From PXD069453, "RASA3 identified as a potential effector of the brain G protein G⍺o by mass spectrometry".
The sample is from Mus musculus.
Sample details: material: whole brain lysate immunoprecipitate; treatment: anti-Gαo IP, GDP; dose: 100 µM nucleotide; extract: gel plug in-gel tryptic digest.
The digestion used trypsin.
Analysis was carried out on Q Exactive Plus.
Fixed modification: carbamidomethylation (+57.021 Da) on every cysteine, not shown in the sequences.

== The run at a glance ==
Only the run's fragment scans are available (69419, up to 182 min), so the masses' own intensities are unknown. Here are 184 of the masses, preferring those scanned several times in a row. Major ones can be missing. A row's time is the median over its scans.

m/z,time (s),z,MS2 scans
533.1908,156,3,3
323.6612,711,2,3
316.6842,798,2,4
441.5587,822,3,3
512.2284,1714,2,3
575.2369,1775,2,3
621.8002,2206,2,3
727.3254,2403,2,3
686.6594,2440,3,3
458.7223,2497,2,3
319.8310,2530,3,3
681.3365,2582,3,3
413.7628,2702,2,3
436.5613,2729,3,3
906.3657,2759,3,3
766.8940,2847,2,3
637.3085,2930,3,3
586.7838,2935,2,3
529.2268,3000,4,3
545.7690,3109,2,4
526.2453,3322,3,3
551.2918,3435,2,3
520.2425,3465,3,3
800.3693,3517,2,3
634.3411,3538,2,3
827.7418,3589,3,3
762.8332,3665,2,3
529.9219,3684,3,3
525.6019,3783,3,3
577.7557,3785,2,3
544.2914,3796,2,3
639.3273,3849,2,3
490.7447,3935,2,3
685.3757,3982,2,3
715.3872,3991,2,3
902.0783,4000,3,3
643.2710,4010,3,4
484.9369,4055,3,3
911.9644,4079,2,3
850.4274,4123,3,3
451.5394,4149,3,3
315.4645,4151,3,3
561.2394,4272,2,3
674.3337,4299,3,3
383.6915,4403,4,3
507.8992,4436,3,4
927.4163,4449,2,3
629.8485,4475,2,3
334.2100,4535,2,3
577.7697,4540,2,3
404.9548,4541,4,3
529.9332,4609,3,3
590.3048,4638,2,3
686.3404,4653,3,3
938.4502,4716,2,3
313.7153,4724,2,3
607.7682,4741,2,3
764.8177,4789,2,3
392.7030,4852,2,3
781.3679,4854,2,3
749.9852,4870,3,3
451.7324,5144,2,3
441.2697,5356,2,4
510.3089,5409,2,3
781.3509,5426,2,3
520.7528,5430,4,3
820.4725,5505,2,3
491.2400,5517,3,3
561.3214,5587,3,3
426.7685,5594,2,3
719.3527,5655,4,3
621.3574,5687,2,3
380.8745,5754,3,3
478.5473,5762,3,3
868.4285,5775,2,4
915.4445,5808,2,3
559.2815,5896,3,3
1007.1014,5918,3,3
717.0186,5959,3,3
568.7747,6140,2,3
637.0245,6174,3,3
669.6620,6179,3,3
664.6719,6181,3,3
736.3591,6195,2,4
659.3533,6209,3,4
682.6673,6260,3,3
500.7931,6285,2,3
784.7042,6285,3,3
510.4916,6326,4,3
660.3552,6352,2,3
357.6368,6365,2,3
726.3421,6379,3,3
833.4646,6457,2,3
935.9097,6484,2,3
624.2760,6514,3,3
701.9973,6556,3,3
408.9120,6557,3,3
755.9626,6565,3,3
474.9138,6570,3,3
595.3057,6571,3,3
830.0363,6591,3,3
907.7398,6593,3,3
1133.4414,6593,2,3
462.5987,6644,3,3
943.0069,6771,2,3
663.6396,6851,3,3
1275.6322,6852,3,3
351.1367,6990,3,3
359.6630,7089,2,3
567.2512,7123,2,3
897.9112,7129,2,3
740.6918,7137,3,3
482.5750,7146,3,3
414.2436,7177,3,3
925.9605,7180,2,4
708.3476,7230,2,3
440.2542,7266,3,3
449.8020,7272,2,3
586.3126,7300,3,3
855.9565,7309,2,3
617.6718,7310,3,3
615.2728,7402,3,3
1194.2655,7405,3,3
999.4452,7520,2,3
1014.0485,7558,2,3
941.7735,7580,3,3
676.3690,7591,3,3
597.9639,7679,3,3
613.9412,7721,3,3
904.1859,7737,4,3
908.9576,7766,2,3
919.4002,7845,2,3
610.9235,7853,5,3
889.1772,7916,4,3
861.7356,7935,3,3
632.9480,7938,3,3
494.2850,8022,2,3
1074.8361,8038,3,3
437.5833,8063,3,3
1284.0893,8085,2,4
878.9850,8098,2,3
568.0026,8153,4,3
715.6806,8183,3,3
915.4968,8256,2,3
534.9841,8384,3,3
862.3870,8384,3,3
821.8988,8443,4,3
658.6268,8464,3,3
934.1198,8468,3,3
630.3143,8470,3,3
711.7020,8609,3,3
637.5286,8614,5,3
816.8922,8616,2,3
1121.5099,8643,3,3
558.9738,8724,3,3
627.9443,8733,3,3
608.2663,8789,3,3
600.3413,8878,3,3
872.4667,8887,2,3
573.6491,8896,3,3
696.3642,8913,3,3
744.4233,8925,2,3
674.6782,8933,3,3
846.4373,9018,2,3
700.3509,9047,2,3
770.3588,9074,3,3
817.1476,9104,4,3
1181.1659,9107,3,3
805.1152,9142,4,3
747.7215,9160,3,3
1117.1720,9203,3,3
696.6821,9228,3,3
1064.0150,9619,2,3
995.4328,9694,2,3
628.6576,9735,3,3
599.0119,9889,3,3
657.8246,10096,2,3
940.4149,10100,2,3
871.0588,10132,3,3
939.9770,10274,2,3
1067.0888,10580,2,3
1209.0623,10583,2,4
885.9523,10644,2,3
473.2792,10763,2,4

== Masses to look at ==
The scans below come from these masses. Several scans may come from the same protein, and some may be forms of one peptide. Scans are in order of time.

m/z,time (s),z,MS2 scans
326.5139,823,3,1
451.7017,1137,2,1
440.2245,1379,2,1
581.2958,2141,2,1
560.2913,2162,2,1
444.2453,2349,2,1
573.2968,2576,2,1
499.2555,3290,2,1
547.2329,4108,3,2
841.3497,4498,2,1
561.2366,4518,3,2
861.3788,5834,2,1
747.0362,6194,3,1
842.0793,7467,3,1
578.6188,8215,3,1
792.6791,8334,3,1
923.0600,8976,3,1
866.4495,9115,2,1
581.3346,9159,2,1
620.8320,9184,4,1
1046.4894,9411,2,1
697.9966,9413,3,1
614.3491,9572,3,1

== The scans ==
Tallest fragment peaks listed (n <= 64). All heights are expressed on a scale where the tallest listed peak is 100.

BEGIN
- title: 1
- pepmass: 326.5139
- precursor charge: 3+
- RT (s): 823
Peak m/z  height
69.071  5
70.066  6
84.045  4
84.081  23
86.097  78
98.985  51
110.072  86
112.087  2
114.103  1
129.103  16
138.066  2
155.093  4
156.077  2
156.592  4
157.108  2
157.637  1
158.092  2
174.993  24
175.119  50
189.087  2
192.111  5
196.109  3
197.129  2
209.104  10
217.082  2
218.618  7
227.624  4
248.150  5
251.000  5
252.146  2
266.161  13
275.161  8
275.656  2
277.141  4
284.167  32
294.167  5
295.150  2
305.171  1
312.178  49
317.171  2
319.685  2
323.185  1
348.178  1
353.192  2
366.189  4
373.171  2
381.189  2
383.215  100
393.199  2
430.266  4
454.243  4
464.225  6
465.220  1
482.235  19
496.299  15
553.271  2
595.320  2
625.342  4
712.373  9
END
Match: HEKTVAHR [toss-up, 45%] / HKETVAHR [long shot, 30%]
Source protein: Predicted gene, EG328264 (Gm5084, Q8CAZ1), if the peptide is right
Explained peaks under the best match:
175.119: y1
312.178: y2
156.592: y2^2
383.215: y3
192.111: y3^2
595.320: b5
157.108: y1-H2O
158.092: y1-NH3
294.167: y2-H2O
295.150: y2-NH3
366.189: y3-NH3
209.104: internal AH
84.045: immonium E-H2O
84.081: immonium K-NH3
110.072: immonium H
112.087: immonium R-NH3

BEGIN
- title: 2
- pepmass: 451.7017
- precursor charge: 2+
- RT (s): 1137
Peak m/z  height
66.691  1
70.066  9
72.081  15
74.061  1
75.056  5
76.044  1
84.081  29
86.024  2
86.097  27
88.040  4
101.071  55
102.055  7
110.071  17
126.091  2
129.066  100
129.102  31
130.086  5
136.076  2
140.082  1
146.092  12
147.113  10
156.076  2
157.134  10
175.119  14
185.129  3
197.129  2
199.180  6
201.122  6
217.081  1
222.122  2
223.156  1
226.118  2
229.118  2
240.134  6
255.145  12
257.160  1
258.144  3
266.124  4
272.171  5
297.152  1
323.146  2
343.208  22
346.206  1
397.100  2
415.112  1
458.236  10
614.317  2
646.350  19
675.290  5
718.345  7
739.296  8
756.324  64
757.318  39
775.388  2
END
Match: not identified

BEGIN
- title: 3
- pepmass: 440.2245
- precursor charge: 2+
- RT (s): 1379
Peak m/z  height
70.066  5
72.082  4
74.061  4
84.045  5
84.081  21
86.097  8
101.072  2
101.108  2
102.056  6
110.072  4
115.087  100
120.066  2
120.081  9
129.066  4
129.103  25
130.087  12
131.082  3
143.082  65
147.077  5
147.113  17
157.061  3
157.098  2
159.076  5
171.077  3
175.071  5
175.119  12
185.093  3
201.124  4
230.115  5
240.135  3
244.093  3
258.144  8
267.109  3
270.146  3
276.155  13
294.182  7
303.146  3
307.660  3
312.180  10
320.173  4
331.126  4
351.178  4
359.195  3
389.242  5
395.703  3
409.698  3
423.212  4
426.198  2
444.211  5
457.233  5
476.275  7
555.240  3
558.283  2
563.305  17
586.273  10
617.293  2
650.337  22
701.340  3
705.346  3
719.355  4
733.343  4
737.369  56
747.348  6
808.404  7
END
Match: AAPVSCFK [very likely, 95%]
Source protein: Lethal(3)malignant brain tumor-like protein 2 (L3mbtl2, P59178)
Explained peaks:
147.113: y1
294.182: y2
737.369: y6
808.404: y7
143.082: b2
240.135: b3
733.343: b7
129.103: y1-H2O
130.087: y1-NH3
719.355: y6-H2O
395.703: y7-H2O^2
115.087: a2
70.066: immonium P
72.082: immonium V
84.081: immonium K-NH3
101.108: immonium K
120.081: immonium F

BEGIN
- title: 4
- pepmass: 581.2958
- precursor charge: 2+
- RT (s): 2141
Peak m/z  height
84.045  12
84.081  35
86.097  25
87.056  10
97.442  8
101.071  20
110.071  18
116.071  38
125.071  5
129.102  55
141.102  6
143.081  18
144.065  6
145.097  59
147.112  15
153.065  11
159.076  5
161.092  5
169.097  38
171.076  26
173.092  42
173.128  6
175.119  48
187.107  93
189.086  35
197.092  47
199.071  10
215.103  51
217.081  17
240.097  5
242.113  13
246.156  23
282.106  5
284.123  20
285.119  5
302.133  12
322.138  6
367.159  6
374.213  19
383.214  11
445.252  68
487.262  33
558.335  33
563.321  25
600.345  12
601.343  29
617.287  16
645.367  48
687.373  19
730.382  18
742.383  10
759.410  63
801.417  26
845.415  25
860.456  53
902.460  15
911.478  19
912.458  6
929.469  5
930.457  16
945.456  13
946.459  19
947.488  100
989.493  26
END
Match: (+42.01)-TASTNSIAQAR [very likely, 90%]
Source protein: Guanine nucleotide-binding protein G(I)/G(S)/G(O) subunit gamma-12 (Gng12, Q9DAS9)
Explained peaks:
175.119: y1
246.156: y2
374.213: y3
445.252: y4
558.335: y5
645.367: y6
759.410: y7
860.456: y8
947.488: y9
144.065: b1
215.103: b2
302.133: b3
742.383: y7-NH3
930.457: y9-NH3
197.092: b2-H2O
284.123: b3-H2O
116.071: a1
187.107: a2
159.076: internal AS
161.092: internal ST-CO
171.076: internal ST-H2O
189.086: internal ST
84.045: immonium Q-NH3
86.097: immonium L/I
87.056: immonium N
101.071: immonium Q

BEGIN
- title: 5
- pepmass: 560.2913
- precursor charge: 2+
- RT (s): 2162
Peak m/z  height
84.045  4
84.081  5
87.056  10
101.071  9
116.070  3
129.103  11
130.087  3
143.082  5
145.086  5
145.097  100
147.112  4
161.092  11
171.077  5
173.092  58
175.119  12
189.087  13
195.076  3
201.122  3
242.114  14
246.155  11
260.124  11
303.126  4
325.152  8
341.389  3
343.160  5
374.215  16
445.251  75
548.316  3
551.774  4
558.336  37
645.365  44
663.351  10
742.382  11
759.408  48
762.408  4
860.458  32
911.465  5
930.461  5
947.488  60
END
Against scan 4, the neutral mass is about 42.01 Da lighter. The peaks in common include that scan's y2, y3, y4, y5, y6, y7, y8 and y9. Shifted by that mass: that scan's b2 to 173.092, b3 to 260.124.
Match: TASTNSIAQAR [near certain, 99%]
Source protein: Guanine nucleotide-binding protein G(I)/G(S)/G(O) subunit gamma-12 (Gng12, Q9DAS9)
Explained peaks:
175.119: y1
246.155: y2
374.215: y3
445.251: y4
558.336: y5
645.365: y6
759.408: y7
860.458: y8
947.488: y9
173.092: b2
260.124: b3
742.382: y7-NH3
930.461: y9-NH3
242.114: b3-H2O
343.160: b4-H2O
145.097: a2
551.774: p-NH3^2
161.092: internal ST-CO
171.077: internal ST-H2O
189.087: internal ST
201.122: internal SI
84.045: immonium Q-NH3
87.056: immonium N
101.071: immonium Q

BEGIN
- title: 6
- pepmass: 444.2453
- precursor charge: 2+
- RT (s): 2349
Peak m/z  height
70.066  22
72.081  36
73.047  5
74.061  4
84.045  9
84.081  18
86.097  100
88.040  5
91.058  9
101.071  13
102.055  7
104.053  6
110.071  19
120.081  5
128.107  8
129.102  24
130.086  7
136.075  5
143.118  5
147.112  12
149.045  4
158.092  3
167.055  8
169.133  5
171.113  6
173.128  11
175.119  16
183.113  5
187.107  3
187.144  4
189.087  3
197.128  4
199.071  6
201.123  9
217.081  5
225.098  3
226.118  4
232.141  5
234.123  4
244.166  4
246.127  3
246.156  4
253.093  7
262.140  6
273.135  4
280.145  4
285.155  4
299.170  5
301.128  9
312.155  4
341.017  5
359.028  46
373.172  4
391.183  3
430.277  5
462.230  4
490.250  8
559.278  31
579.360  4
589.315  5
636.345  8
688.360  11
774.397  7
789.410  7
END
Match: LGQVVEDK [near certain, 99%]
Source protein: cGMP-dependent 3',5'-cyclic phosphodiesterase (Pde2a, Q922S4)
Explained peaks:
147.112: y1
262.140: y2
391.183: y3
490.250: y4
589.315: y5
774.397: y7
171.113: b2
299.170: b3
129.102: y1-H2O
130.086: y1-NH3
373.172: y3-H2O
143.118: a2
285.155: internal GQV
72.081: immonium V
84.045: immonium E-H2O
84.081: immonium K-NH3
86.097: immonium L/I
88.040: immonium D
101.071: immonium Q
102.055: immonium E

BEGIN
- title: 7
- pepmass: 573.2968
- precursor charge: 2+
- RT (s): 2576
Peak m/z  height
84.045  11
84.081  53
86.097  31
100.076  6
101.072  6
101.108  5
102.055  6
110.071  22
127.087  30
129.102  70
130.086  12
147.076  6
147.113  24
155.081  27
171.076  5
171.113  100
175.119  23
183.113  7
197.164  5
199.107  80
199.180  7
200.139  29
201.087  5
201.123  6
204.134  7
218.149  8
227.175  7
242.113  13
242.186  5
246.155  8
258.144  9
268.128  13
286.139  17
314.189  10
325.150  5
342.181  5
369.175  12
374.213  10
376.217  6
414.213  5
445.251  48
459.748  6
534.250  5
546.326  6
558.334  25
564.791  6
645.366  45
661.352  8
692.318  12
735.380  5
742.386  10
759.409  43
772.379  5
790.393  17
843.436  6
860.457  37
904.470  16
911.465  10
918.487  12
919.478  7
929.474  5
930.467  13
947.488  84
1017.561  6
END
Relative to scan 5, the neutral mass is about 26.01 Da heavier. Shared peaks include scan 5's y2, y3, y4, y5, y6, y7, y8 and y9. Moved by the same mass: that scan's b2 to 199.107, b3 to 286.139.
Match: (+26.02)-TASTNSIAQAR [likely, 65%]
Source protein: Guanine nucleotide-binding protein G(I)/G(S)/G(O) subunit gamma-12 (Gng12, Q9DAS9), if the peptide is right
Explained peaks:
175.119: y1
246.155: y2
374.213: y3
445.251: y4
558.334: y5
645.366: y6
759.409: y7
860.457: y8
947.488: y9
199.107: b2
286.139: b3
772.379: b8
742.386: y7-NH3
843.436: y8-NH3
929.474: y9-H2O
930.467: y9-NH3
268.128: b3-H2O
369.175: b4-H2O
100.076: a1
171.113: a2
258.144: a3
183.113: internal SI-H2O
201.123: internal SI
84.045: immonium Q-NH3
86.097: immonium L/I
101.072: immonium Q

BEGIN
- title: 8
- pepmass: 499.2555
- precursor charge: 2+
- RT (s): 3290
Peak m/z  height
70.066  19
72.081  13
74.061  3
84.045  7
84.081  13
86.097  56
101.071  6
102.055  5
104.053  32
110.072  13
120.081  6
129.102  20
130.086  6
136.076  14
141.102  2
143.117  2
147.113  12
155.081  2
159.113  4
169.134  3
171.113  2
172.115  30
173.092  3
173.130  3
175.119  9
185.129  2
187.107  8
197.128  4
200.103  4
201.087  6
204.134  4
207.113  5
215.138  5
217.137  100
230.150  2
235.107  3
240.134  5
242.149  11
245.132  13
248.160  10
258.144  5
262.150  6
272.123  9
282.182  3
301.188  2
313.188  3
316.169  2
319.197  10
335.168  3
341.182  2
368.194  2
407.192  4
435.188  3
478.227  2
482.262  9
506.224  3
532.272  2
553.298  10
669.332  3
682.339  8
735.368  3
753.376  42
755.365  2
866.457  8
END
Match: MIAEAYATK [near certain, 99%]
Source protein: Tetratricopeptide repeat protein 7B (Ttc7b, E9Q6P5)
Explained peaks:
147.113: y1
248.160: y2
319.197: y3
482.262: y4
553.298: y5
682.339: y6
753.376: y7
866.457: y8
245.132: b2
316.169: b3
129.102: y1-H2O
130.086: y1-NH3
230.150: y2-H2O
301.188: y3-H2O
735.368: y7-H2O
217.137: a2
155.081: internal AT-H2O
173.092: internal AT
185.129: internal IA
201.087: internal AE
207.113: internal AY-CO
235.107: internal AY
272.123: internal AEA
407.192: internal AYAT
435.188: internal AEAY
74.061: immonium T
84.045: immonium E-H2O
84.081: immonium K-NH3
86.097: immonium L/I
102.055: immonium E
104.053: immonium M
136.076: immonium Y

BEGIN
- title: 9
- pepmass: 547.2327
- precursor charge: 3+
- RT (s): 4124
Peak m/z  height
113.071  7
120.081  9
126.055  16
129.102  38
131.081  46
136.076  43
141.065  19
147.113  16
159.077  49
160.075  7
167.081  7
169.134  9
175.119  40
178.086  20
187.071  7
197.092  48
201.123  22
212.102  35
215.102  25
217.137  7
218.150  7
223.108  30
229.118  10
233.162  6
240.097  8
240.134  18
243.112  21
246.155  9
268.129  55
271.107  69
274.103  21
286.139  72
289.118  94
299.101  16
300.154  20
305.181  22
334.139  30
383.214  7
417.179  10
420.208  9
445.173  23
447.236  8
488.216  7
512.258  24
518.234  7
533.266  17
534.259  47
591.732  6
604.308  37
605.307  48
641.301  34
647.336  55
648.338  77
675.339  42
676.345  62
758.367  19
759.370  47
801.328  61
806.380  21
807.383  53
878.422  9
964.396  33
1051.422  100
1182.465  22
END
Match: ASADLMSYCEEHAR [near certain, 99%]
Source protein: Guanine nucleotide-binding protein G(I)/G(S)/G(O) subunit gamma-12 (Gng12, Q9DAS9)
Explained peaks:
175.119: y1
246.155: y2
383.214: y3
512.258: y4
641.301: y5
801.328: y6
964.396: y7
1051.422: y8
1182.465: y9
591.732: y9^2
159.077: b2
141.065: b2-H2O
212.102: b3-H2O
131.081: a2
274.103: internal SAD
300.154: internal ADL
136.076: immonium Y

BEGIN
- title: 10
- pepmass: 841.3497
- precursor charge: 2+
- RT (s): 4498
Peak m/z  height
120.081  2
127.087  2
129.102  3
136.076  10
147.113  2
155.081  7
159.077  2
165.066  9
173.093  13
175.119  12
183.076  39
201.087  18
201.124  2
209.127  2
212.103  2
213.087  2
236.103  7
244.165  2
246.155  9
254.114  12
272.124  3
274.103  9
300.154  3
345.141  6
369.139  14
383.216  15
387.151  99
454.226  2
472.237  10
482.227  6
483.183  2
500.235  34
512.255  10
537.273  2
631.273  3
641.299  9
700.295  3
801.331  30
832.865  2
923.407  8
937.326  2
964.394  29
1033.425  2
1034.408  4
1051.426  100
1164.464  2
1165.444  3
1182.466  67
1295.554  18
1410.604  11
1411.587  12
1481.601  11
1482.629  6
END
Against scan 9, this peptide measures about 42.01 Da heavier. Shared peaks include that scan's y2, y3, y4, y5, y6, y7, y8 and y9. Shifted by that mass: that scan's b2 to 201.087.
Match: (+42.01)-ASADLMSYCEEHAR [very likely, 85%]
Source protein: Guanine nucleotide-binding protein G(I)/G(S)/G(O) subunit gamma-12 (Gng12, Q9DAS9)
Explained peaks:
175.119: y1
246.155: y2
383.216: y3
512.255: y4
641.299: y5
801.331: y6
964.394: y7
1051.426: y8
1182.466: y9
1295.554: y10
201.087: b2
272.124: b3
387.151: b4
500.235: b5
631.273: b6
1034.408: y8-NH3
1164.464: y9-H2O
1165.444: y9-NH3
183.076: b2-H2O
254.114: b3-H2O
369.139: b4-H2O
482.227: b5-H2O
700.295: b7-H2O
173.093: a2
472.237: a5
159.077: internal SA
274.103: internal SAD
300.154: internal ADL
136.076: immonium Y

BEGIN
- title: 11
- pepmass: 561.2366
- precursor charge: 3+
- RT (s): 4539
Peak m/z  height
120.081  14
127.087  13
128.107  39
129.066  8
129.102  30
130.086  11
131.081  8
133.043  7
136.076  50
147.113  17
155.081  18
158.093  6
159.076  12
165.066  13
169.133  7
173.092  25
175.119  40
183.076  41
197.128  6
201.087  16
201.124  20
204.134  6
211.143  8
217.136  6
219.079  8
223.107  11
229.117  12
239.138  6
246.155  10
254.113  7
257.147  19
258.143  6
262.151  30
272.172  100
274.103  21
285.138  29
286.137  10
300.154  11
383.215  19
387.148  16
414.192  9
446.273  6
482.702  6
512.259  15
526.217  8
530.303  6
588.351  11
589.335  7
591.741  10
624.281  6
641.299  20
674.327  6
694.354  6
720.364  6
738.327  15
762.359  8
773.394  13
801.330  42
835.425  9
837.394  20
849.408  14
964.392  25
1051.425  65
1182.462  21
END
The same neutral mass as scan 10, in a different charge state. Recurring here: that scan's y2, y3, y4, y5, y6, y7, y8 and y9.
Match: (+42.01)-ASADLMSYCEEHAR [very likely, 85%]
Source protein: Guanine nucleotide-binding protein G(I)/G(S)/G(O) subunit gamma-12 (Gng12, Q9DAS9)
Explained peaks:
175.119: y1
246.155: y2
383.215: y3
512.259: y4
641.299: y5
801.330: y6
964.392: y7
482.702: y7^2
1051.425: y8
526.217: y8^2
1182.462: y9
591.741: y9^2
201.087: b2
387.148: b4
158.093: y1-NH3
183.076: b2-H2O
254.113: b3-H2O
173.092: a2
131.081: internal SA-CO
159.076: internal SA
201.124: internal DL-CO
219.079: internal MS
229.117: internal DL
274.103: internal SAD
300.154: internal ADL
133.043: immonium C(cam)
136.076: immonium Y

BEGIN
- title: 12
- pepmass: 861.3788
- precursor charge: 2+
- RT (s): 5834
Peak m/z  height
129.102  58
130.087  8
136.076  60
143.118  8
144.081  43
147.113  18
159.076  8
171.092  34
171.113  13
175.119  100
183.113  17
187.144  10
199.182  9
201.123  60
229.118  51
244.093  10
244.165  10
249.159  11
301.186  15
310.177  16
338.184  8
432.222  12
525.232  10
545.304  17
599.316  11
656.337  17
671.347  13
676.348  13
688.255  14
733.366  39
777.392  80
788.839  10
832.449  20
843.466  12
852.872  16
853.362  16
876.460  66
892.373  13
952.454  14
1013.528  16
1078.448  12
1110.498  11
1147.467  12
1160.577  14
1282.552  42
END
Match: unassigned

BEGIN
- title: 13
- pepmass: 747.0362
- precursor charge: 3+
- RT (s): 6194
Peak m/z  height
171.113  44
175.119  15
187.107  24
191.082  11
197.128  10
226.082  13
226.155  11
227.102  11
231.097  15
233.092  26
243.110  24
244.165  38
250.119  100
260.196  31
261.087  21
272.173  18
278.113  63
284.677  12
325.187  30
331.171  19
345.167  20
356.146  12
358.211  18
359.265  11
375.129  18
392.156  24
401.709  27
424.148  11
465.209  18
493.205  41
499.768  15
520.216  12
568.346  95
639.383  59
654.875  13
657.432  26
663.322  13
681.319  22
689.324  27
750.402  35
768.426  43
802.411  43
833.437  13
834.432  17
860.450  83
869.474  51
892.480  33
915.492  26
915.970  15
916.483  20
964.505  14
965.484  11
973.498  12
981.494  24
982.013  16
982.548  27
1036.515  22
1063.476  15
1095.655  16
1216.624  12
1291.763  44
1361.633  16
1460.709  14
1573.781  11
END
Match: NYNQPSEVTDRYDLGQVIK [very likely, 90%]
Source protein: CaM kinase-like vesicle-associated protein (Camkv, Q3UHL1)
Explained peaks:
260.196: y2
359.265: y3
244.165: y4^2
657.432: y6
860.450: y15^2
981.494: y17^2
278.113: b2
392.156: b3
520.216: b4
915.970: y16-NH3^2
261.087: b2-NH3
375.129: b3-NH3
250.119: a2

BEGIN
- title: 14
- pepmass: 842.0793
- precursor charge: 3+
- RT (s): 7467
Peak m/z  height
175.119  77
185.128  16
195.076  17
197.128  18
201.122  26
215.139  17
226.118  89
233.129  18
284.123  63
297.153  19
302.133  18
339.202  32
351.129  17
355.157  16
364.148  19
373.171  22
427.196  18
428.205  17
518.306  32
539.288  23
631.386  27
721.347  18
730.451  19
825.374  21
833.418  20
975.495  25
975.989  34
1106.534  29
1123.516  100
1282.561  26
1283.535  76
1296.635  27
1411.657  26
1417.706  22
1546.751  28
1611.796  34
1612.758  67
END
Match: ATEAMAPQLSLDNCYEVLSAGKR [very likely, 90%]
Source protein: Kelch repeat and BTB domain-containing protein 11 (Kbtbd11, Q8BNW9)
Explained peaks:
175.119: y1
518.306: y5
631.386: y6
730.451: y7
1296.635: y11
1411.657: y12
1611.796: y14
975.495: y17^2
302.133: b3
373.171: b4
284.123: b3-H2O
355.157: b4-H2O
297.153: internal APQ
339.202: internal PQL
975.989: y17^2 13C

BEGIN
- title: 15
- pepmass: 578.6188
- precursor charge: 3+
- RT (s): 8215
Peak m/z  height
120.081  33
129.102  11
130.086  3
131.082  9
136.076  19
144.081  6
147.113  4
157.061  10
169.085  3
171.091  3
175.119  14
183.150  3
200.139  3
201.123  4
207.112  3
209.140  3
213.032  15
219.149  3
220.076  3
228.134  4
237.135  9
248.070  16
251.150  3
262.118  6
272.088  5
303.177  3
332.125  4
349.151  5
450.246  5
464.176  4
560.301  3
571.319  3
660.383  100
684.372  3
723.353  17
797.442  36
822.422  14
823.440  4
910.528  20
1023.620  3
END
Match: SCDSFNLLHPIFQR [near certain, 99%]
Source protein: Bridge-like lipid transfer protein family member 3B (Bltp3b, A2RSJ4)
Explained peaks:
175.119: y1
303.177: y2
450.246: y3
660.383: y5
797.442: y6
910.528: y7
1023.620: y8
248.070: b2
220.076: a2
200.139: internal NL-CO
228.134: internal NL
251.150: internal LH
262.118: internal FN
349.151: internal SFN
464.176: internal DSFN
120.081: immonium F

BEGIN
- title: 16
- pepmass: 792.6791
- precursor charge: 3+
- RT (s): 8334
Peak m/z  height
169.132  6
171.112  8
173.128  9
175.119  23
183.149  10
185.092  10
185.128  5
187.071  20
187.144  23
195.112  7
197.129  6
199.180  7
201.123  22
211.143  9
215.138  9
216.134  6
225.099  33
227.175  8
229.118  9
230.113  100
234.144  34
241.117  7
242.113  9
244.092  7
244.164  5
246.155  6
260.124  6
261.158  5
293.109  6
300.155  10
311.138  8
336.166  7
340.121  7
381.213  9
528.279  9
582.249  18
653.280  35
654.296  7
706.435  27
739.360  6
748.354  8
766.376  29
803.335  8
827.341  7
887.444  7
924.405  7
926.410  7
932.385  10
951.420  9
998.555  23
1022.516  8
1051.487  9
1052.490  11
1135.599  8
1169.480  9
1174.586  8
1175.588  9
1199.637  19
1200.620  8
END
Match: HSDLEALCQDFKECDFFSK [near certain, 99%]
Source protein: Bridge-like lipid transfer protein family member 3B (Bltp3b, A2RSJ4)
Explained peaks:
234.144: y2
381.213: y3
528.279: y4
803.335: y6
932.385: y7
225.099: b2
340.121: b3
582.249: b5
653.280: b6
766.376: b7
926.410: b8
1169.480: b10
216.134: y2-H2O
748.354: b7-H2O

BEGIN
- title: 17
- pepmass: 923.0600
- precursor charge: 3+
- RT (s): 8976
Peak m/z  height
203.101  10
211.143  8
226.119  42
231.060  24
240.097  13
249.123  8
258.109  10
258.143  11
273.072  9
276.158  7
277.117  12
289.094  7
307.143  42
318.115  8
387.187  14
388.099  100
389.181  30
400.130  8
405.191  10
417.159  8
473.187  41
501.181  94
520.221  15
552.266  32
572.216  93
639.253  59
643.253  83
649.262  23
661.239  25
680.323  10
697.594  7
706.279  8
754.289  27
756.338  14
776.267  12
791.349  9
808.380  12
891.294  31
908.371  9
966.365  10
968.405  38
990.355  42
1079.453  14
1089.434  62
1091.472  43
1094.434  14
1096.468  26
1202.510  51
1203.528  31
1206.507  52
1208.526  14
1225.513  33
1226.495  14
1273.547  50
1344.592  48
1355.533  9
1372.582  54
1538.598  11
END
Match: TTPQYMEGMEQVFEQCQQFEEK [near certain, 99%]
Source protein: Protein kinase C and casein kinase substrate in neurons protein 1 (Pacsin1, Q61644)
Explained peaks:
276.158: y2
405.191: y3
552.266: y4
680.323: y5
808.380: y6
968.405: y7
1096.468: y8
1225.513: y9
1372.582: y10
203.101: b2
908.371: b8
258.143: y2-H2O
387.187: y3-H2O
791.349: y6-NH3
1079.453: y8-NH3
1355.533: y10-NH3

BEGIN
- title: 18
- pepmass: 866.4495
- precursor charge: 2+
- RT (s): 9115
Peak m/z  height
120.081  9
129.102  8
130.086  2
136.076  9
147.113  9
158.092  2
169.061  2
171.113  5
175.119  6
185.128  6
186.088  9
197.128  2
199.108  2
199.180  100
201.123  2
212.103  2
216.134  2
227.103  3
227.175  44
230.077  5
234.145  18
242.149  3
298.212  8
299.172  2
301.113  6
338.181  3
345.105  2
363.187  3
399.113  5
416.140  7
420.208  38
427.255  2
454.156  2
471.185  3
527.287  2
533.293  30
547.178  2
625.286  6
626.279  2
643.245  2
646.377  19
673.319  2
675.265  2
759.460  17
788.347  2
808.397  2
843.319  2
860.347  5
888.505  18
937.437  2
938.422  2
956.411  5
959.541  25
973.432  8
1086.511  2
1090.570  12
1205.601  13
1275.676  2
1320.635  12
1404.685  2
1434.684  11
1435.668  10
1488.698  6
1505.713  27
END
Match: LIANDDMAELLLGESK [near certain, 99%]
Source protein: Tetratricopeptide repeat protein 7B (Ttc7b, E9Q6P5)
Explained peaks:
147.113: y1
234.145: y2
363.187: y3
420.208: y4
533.293: y5
646.377: y6
759.460: y7
888.505: y8
959.541: y9
1205.601: y11
1320.635: y12
1434.684: y13
1505.713: y14
227.175: b2
298.212: b3
527.287: b5
973.432: b9
1086.511: b10
129.102: y1-H2O
130.086: y1-NH3
216.134: y2-H2O
1488.698: y14-NH3
625.286: b6-NH3
956.411: b9-NH3
199.180: a2
158.092: internal AN-CO
171.113: internal LG
185.128: internal IA
186.088: internal AN
230.077: internal ND
299.172: internal IAN
301.113: internal AND
345.105: internal NDD
416.140: internal ANDD
427.255: internal AELL

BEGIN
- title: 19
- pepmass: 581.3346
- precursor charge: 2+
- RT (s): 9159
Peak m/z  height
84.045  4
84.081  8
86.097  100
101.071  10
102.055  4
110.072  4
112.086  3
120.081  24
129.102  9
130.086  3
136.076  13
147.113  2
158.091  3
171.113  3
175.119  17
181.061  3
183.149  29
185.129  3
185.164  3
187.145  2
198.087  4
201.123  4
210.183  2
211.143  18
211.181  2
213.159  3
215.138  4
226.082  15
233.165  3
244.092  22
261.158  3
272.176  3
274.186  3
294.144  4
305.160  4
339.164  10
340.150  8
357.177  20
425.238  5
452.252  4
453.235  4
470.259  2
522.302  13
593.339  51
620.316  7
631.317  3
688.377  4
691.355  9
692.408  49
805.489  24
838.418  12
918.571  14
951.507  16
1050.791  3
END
Match: QDLLVASLFR [near certain, 99%]
Source protein: Regulatory-associated protein of mTOR (Rptor, Q8K4Q0)
Explained peaks:
175.119: y1
522.302: y4
593.339: y5
692.408: y6
805.489: y7
918.571: y8
244.092: b2
357.177: b3
470.259: b4
158.091: y1-NH3
305.160: y2-NH3
226.082: b2-H2O
339.164: b3-H2O
340.150: b3-NH3
452.252: b4-H2O
453.235: b4-NH3
101.071: a1
171.113: internal VA
185.164: internal LV-CO
201.123: internal SL
213.159: internal LV
233.165: internal LF-CO
261.158: internal LF
84.045: immonium Q-NH3
86.097: immonium L/I
112.086: immonium R-NH3
120.081: immonium F

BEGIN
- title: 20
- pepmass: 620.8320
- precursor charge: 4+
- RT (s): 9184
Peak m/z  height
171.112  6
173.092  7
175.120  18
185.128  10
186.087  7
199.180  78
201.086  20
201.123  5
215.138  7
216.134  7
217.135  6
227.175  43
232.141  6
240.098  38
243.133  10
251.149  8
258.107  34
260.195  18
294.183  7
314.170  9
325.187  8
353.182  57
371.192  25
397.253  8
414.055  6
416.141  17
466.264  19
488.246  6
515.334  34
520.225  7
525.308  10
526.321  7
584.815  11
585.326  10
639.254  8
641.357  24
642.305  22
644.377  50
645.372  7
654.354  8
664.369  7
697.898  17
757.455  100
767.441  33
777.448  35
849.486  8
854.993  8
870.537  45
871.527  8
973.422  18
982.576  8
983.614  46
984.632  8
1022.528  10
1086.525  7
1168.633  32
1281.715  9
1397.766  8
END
Relative to scan 18, this peptide measures about 748.41 Da heavier. Recurring here: that scan's b2 and b9. Moved by the same mass: scan 18's y2 to 982.576 (y8 here), y4 to 1168.633 (y10 here), y5 to 1281.715 (y11 here).
Match: LIANDDMAELLLGESKLEQHLK [near certain, 99%]
Source protein: Tetratricopeptide repeat protein 7B (Ttc7b, E9Q6P5)
Explained peaks:
260.195: y2
397.253: y3
525.308: y4
654.354: y5
767.441: y6
982.576: y8
1168.633: y10
584.815: y10^2
1281.715: y11
641.357: y11^2
697.898: y12^2
227.175: b2
642.305: b6
973.422: b9
199.180: a2
314.170: internal AEL
353.182: internal LEQ-H2O
371.192: internal LEQ
416.141: internal ANDD

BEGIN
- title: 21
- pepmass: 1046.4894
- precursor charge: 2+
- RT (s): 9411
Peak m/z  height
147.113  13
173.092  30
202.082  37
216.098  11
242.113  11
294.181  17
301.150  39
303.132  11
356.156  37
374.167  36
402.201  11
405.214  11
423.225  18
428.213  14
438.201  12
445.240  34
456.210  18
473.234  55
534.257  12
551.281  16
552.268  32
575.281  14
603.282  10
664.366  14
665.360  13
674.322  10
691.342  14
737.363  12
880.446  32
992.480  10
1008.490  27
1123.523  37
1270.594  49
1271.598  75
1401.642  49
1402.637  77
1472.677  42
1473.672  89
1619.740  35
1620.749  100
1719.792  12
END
Match: ATSNVFAMFDQSQ(+0.98)IQEFK [likely, 80%] / ATSNVFAMFDQSQIQ(+0.98)EFK [long shot, 15%]
Source protein: Myosin regulatory light chain 12B (Myl12b, Q3THE2) (or a close relative)
Explained peaks under the best match:
147.113: y1
294.181: y2
423.225: y3
551.281: y4
664.366: y5
880.446: y7
1008.490: y8
1123.523: y9
1270.594: y10
1401.642: y11
1472.677: y12
1619.740: y13
173.092: b2
374.167: b4
473.234: b5
691.342: b7
405.214: y3-H2O
534.257: y4-NH3
242.113: b3-H2O
356.156: b4-H2O
456.210: b5-NH3
603.282: b6-NH3
674.322: b7-NH3
445.240: a5
202.082: internal SN
216.098: internal QS
301.150: internal SNV
303.132: internal TSN
402.201: internal TSNV
1271.598: y10 13C
1402.637: y11 13C

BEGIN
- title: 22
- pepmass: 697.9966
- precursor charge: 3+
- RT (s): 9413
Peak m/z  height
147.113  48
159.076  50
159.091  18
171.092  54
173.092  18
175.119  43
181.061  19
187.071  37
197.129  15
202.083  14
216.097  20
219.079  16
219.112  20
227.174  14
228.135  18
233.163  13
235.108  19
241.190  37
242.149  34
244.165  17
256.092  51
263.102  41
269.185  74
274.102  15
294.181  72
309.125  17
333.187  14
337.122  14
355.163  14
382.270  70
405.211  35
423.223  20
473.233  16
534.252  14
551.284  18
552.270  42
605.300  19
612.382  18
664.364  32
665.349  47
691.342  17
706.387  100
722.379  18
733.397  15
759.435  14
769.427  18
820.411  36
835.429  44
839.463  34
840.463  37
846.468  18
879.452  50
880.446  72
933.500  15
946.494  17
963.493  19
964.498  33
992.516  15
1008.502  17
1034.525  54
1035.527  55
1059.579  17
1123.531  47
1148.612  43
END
Match: ATSNVFAMFDQSQIQ(+0.98)EFK [toss-up, 40%] / ATSNVFAMFDQSQ(+0.98)IQEFK [long shot, 30%] / ATSNVFAMFDQ(+0.98)SQIQEFK [long shot, 25%]
Source protein: Myosin regulatory light chain 12B (Myl12b, Q3THE2) (or a close relative)
Explained peaks under the best match:
147.113: y1
294.181: y2
423.223: y3
552.270: y4
665.349: y5
880.446: y7
1008.502: y8
1123.531: y9
173.092: b2
473.233: b5
691.342: b7
405.211: y3-H2O
534.252: y4-H2O

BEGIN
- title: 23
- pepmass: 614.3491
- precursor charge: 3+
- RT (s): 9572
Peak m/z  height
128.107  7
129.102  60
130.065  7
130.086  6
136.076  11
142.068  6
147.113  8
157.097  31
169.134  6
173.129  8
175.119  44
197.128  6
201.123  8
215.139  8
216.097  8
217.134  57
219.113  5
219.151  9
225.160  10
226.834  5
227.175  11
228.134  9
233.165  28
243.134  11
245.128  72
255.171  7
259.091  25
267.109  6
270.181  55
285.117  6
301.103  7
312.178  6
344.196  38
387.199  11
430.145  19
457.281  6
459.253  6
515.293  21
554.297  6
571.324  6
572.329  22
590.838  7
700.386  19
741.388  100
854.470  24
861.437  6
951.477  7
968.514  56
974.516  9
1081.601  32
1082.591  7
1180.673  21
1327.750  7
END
Match: GVLFPFVLNLPEKPDR [near certain, 99%]
Source protein: Kelch repeat and BTB domain-containing protein 11 (Kbtbd11, Q8BNW9)
Explained peaks:
175.119: y1
387.199: y3
515.293: y4
741.388: y6
854.470: y7
968.514: y8
1081.601: y9
1180.673: y10
590.838: y10^2
157.097: b2
270.181: b3
129.102: a2
217.134: internal FP-CO
228.134: internal LN
245.128: internal FP
344.196: internal PFV
457.281: internal VLFP
571.324: internal PFVLN

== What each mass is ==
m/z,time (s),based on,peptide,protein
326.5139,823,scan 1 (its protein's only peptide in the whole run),HEKTVAHR (only a guess),"Predicted gene, EG328264 (Q8CAZ1), if the peptide is right (rests on one peptide)"
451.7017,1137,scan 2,unassigned,-
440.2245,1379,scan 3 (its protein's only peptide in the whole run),AAPVSCFK,L3mbtl2 (rests on one peptide)
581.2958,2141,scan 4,(+42.01)-TASTNSIAQAR,Gng12
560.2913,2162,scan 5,TASTNSIAQAR,Gng12
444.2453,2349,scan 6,LGQVVEDK,Pde2a
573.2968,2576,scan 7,(+26.02)-TASTNSIAQAR (uncertain),"Gng12, if the peptide is right"
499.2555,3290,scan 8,MIAEAYATK,Ttc7b
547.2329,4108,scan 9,ASADLMSYCEEHAR,Gng12
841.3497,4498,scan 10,(+42.01)-ASADLMSYCEEHAR,Gng12
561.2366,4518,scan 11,(+42.01)-ASADLMSYCEEHAR,Gng12
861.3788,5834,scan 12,unassigned,-
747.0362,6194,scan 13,NYNQPSEVTDRYDLGQVIK,Camkv
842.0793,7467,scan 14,ATEAMAPQLSLDNCYEVLSAGKR,Kbtbd11
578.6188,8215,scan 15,SCDSFNLLHPIFQR,Bltp3b
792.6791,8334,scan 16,HSDLEALCQDFKECDFFSK,Bltp3b
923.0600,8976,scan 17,TTPQYMEGMEQVFEQCQQFEEK,Pacsin1
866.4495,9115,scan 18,LIANDDMAELLLGESK,Ttc7b
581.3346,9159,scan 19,QDLLVASLFR,Rptor
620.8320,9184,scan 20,LIANDDMAELLLGESKLEQHLK,Ttc7b
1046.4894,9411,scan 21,ATSNVFAMFDQSQ(+0.98)IQEFK (site uncertain),Myl12b (or a close relative)
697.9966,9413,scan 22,ATSNVFAMFDQSQIQ(+0.98)EFK (site uncertain),Myl12b (or a close relative)
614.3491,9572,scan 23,GVLFPFVLNLPEKPDR,Kbtbd11

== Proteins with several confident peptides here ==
- Scans 4, 5, 9, 10 and 11: 2 peptides of Guanine nucleotide-binding protein G(I)/G(S)/G(O) subunit gamma-12 (Gng12, Q9DAS9). These scans cover residues 5-15 and 35-48 of its 72 residues. Scan 7 may belong here too.
- Scans 8, 18 and 20: 3 peptides of Tetratricopeptide repeat protein 7B (Ttc7b, E9Q6P5). These scans cover residues 37-58 and 140-148 of its 843 residues.
- Scans 14 and 23: 2 peptides of Kelch repeat and BTB domain-containing protein 11 (Kbtbd11, Q8BNW9). These scans cover residues 229-251 and 612-627 of its 633 residues.
- Scans 15 and 16: 2 peptides of Bridge-like lipid transfer protein family member 3B (Bltp3b, A2RSJ4). These scans cover residues 620-638 and 646-659 of its 1457 residues.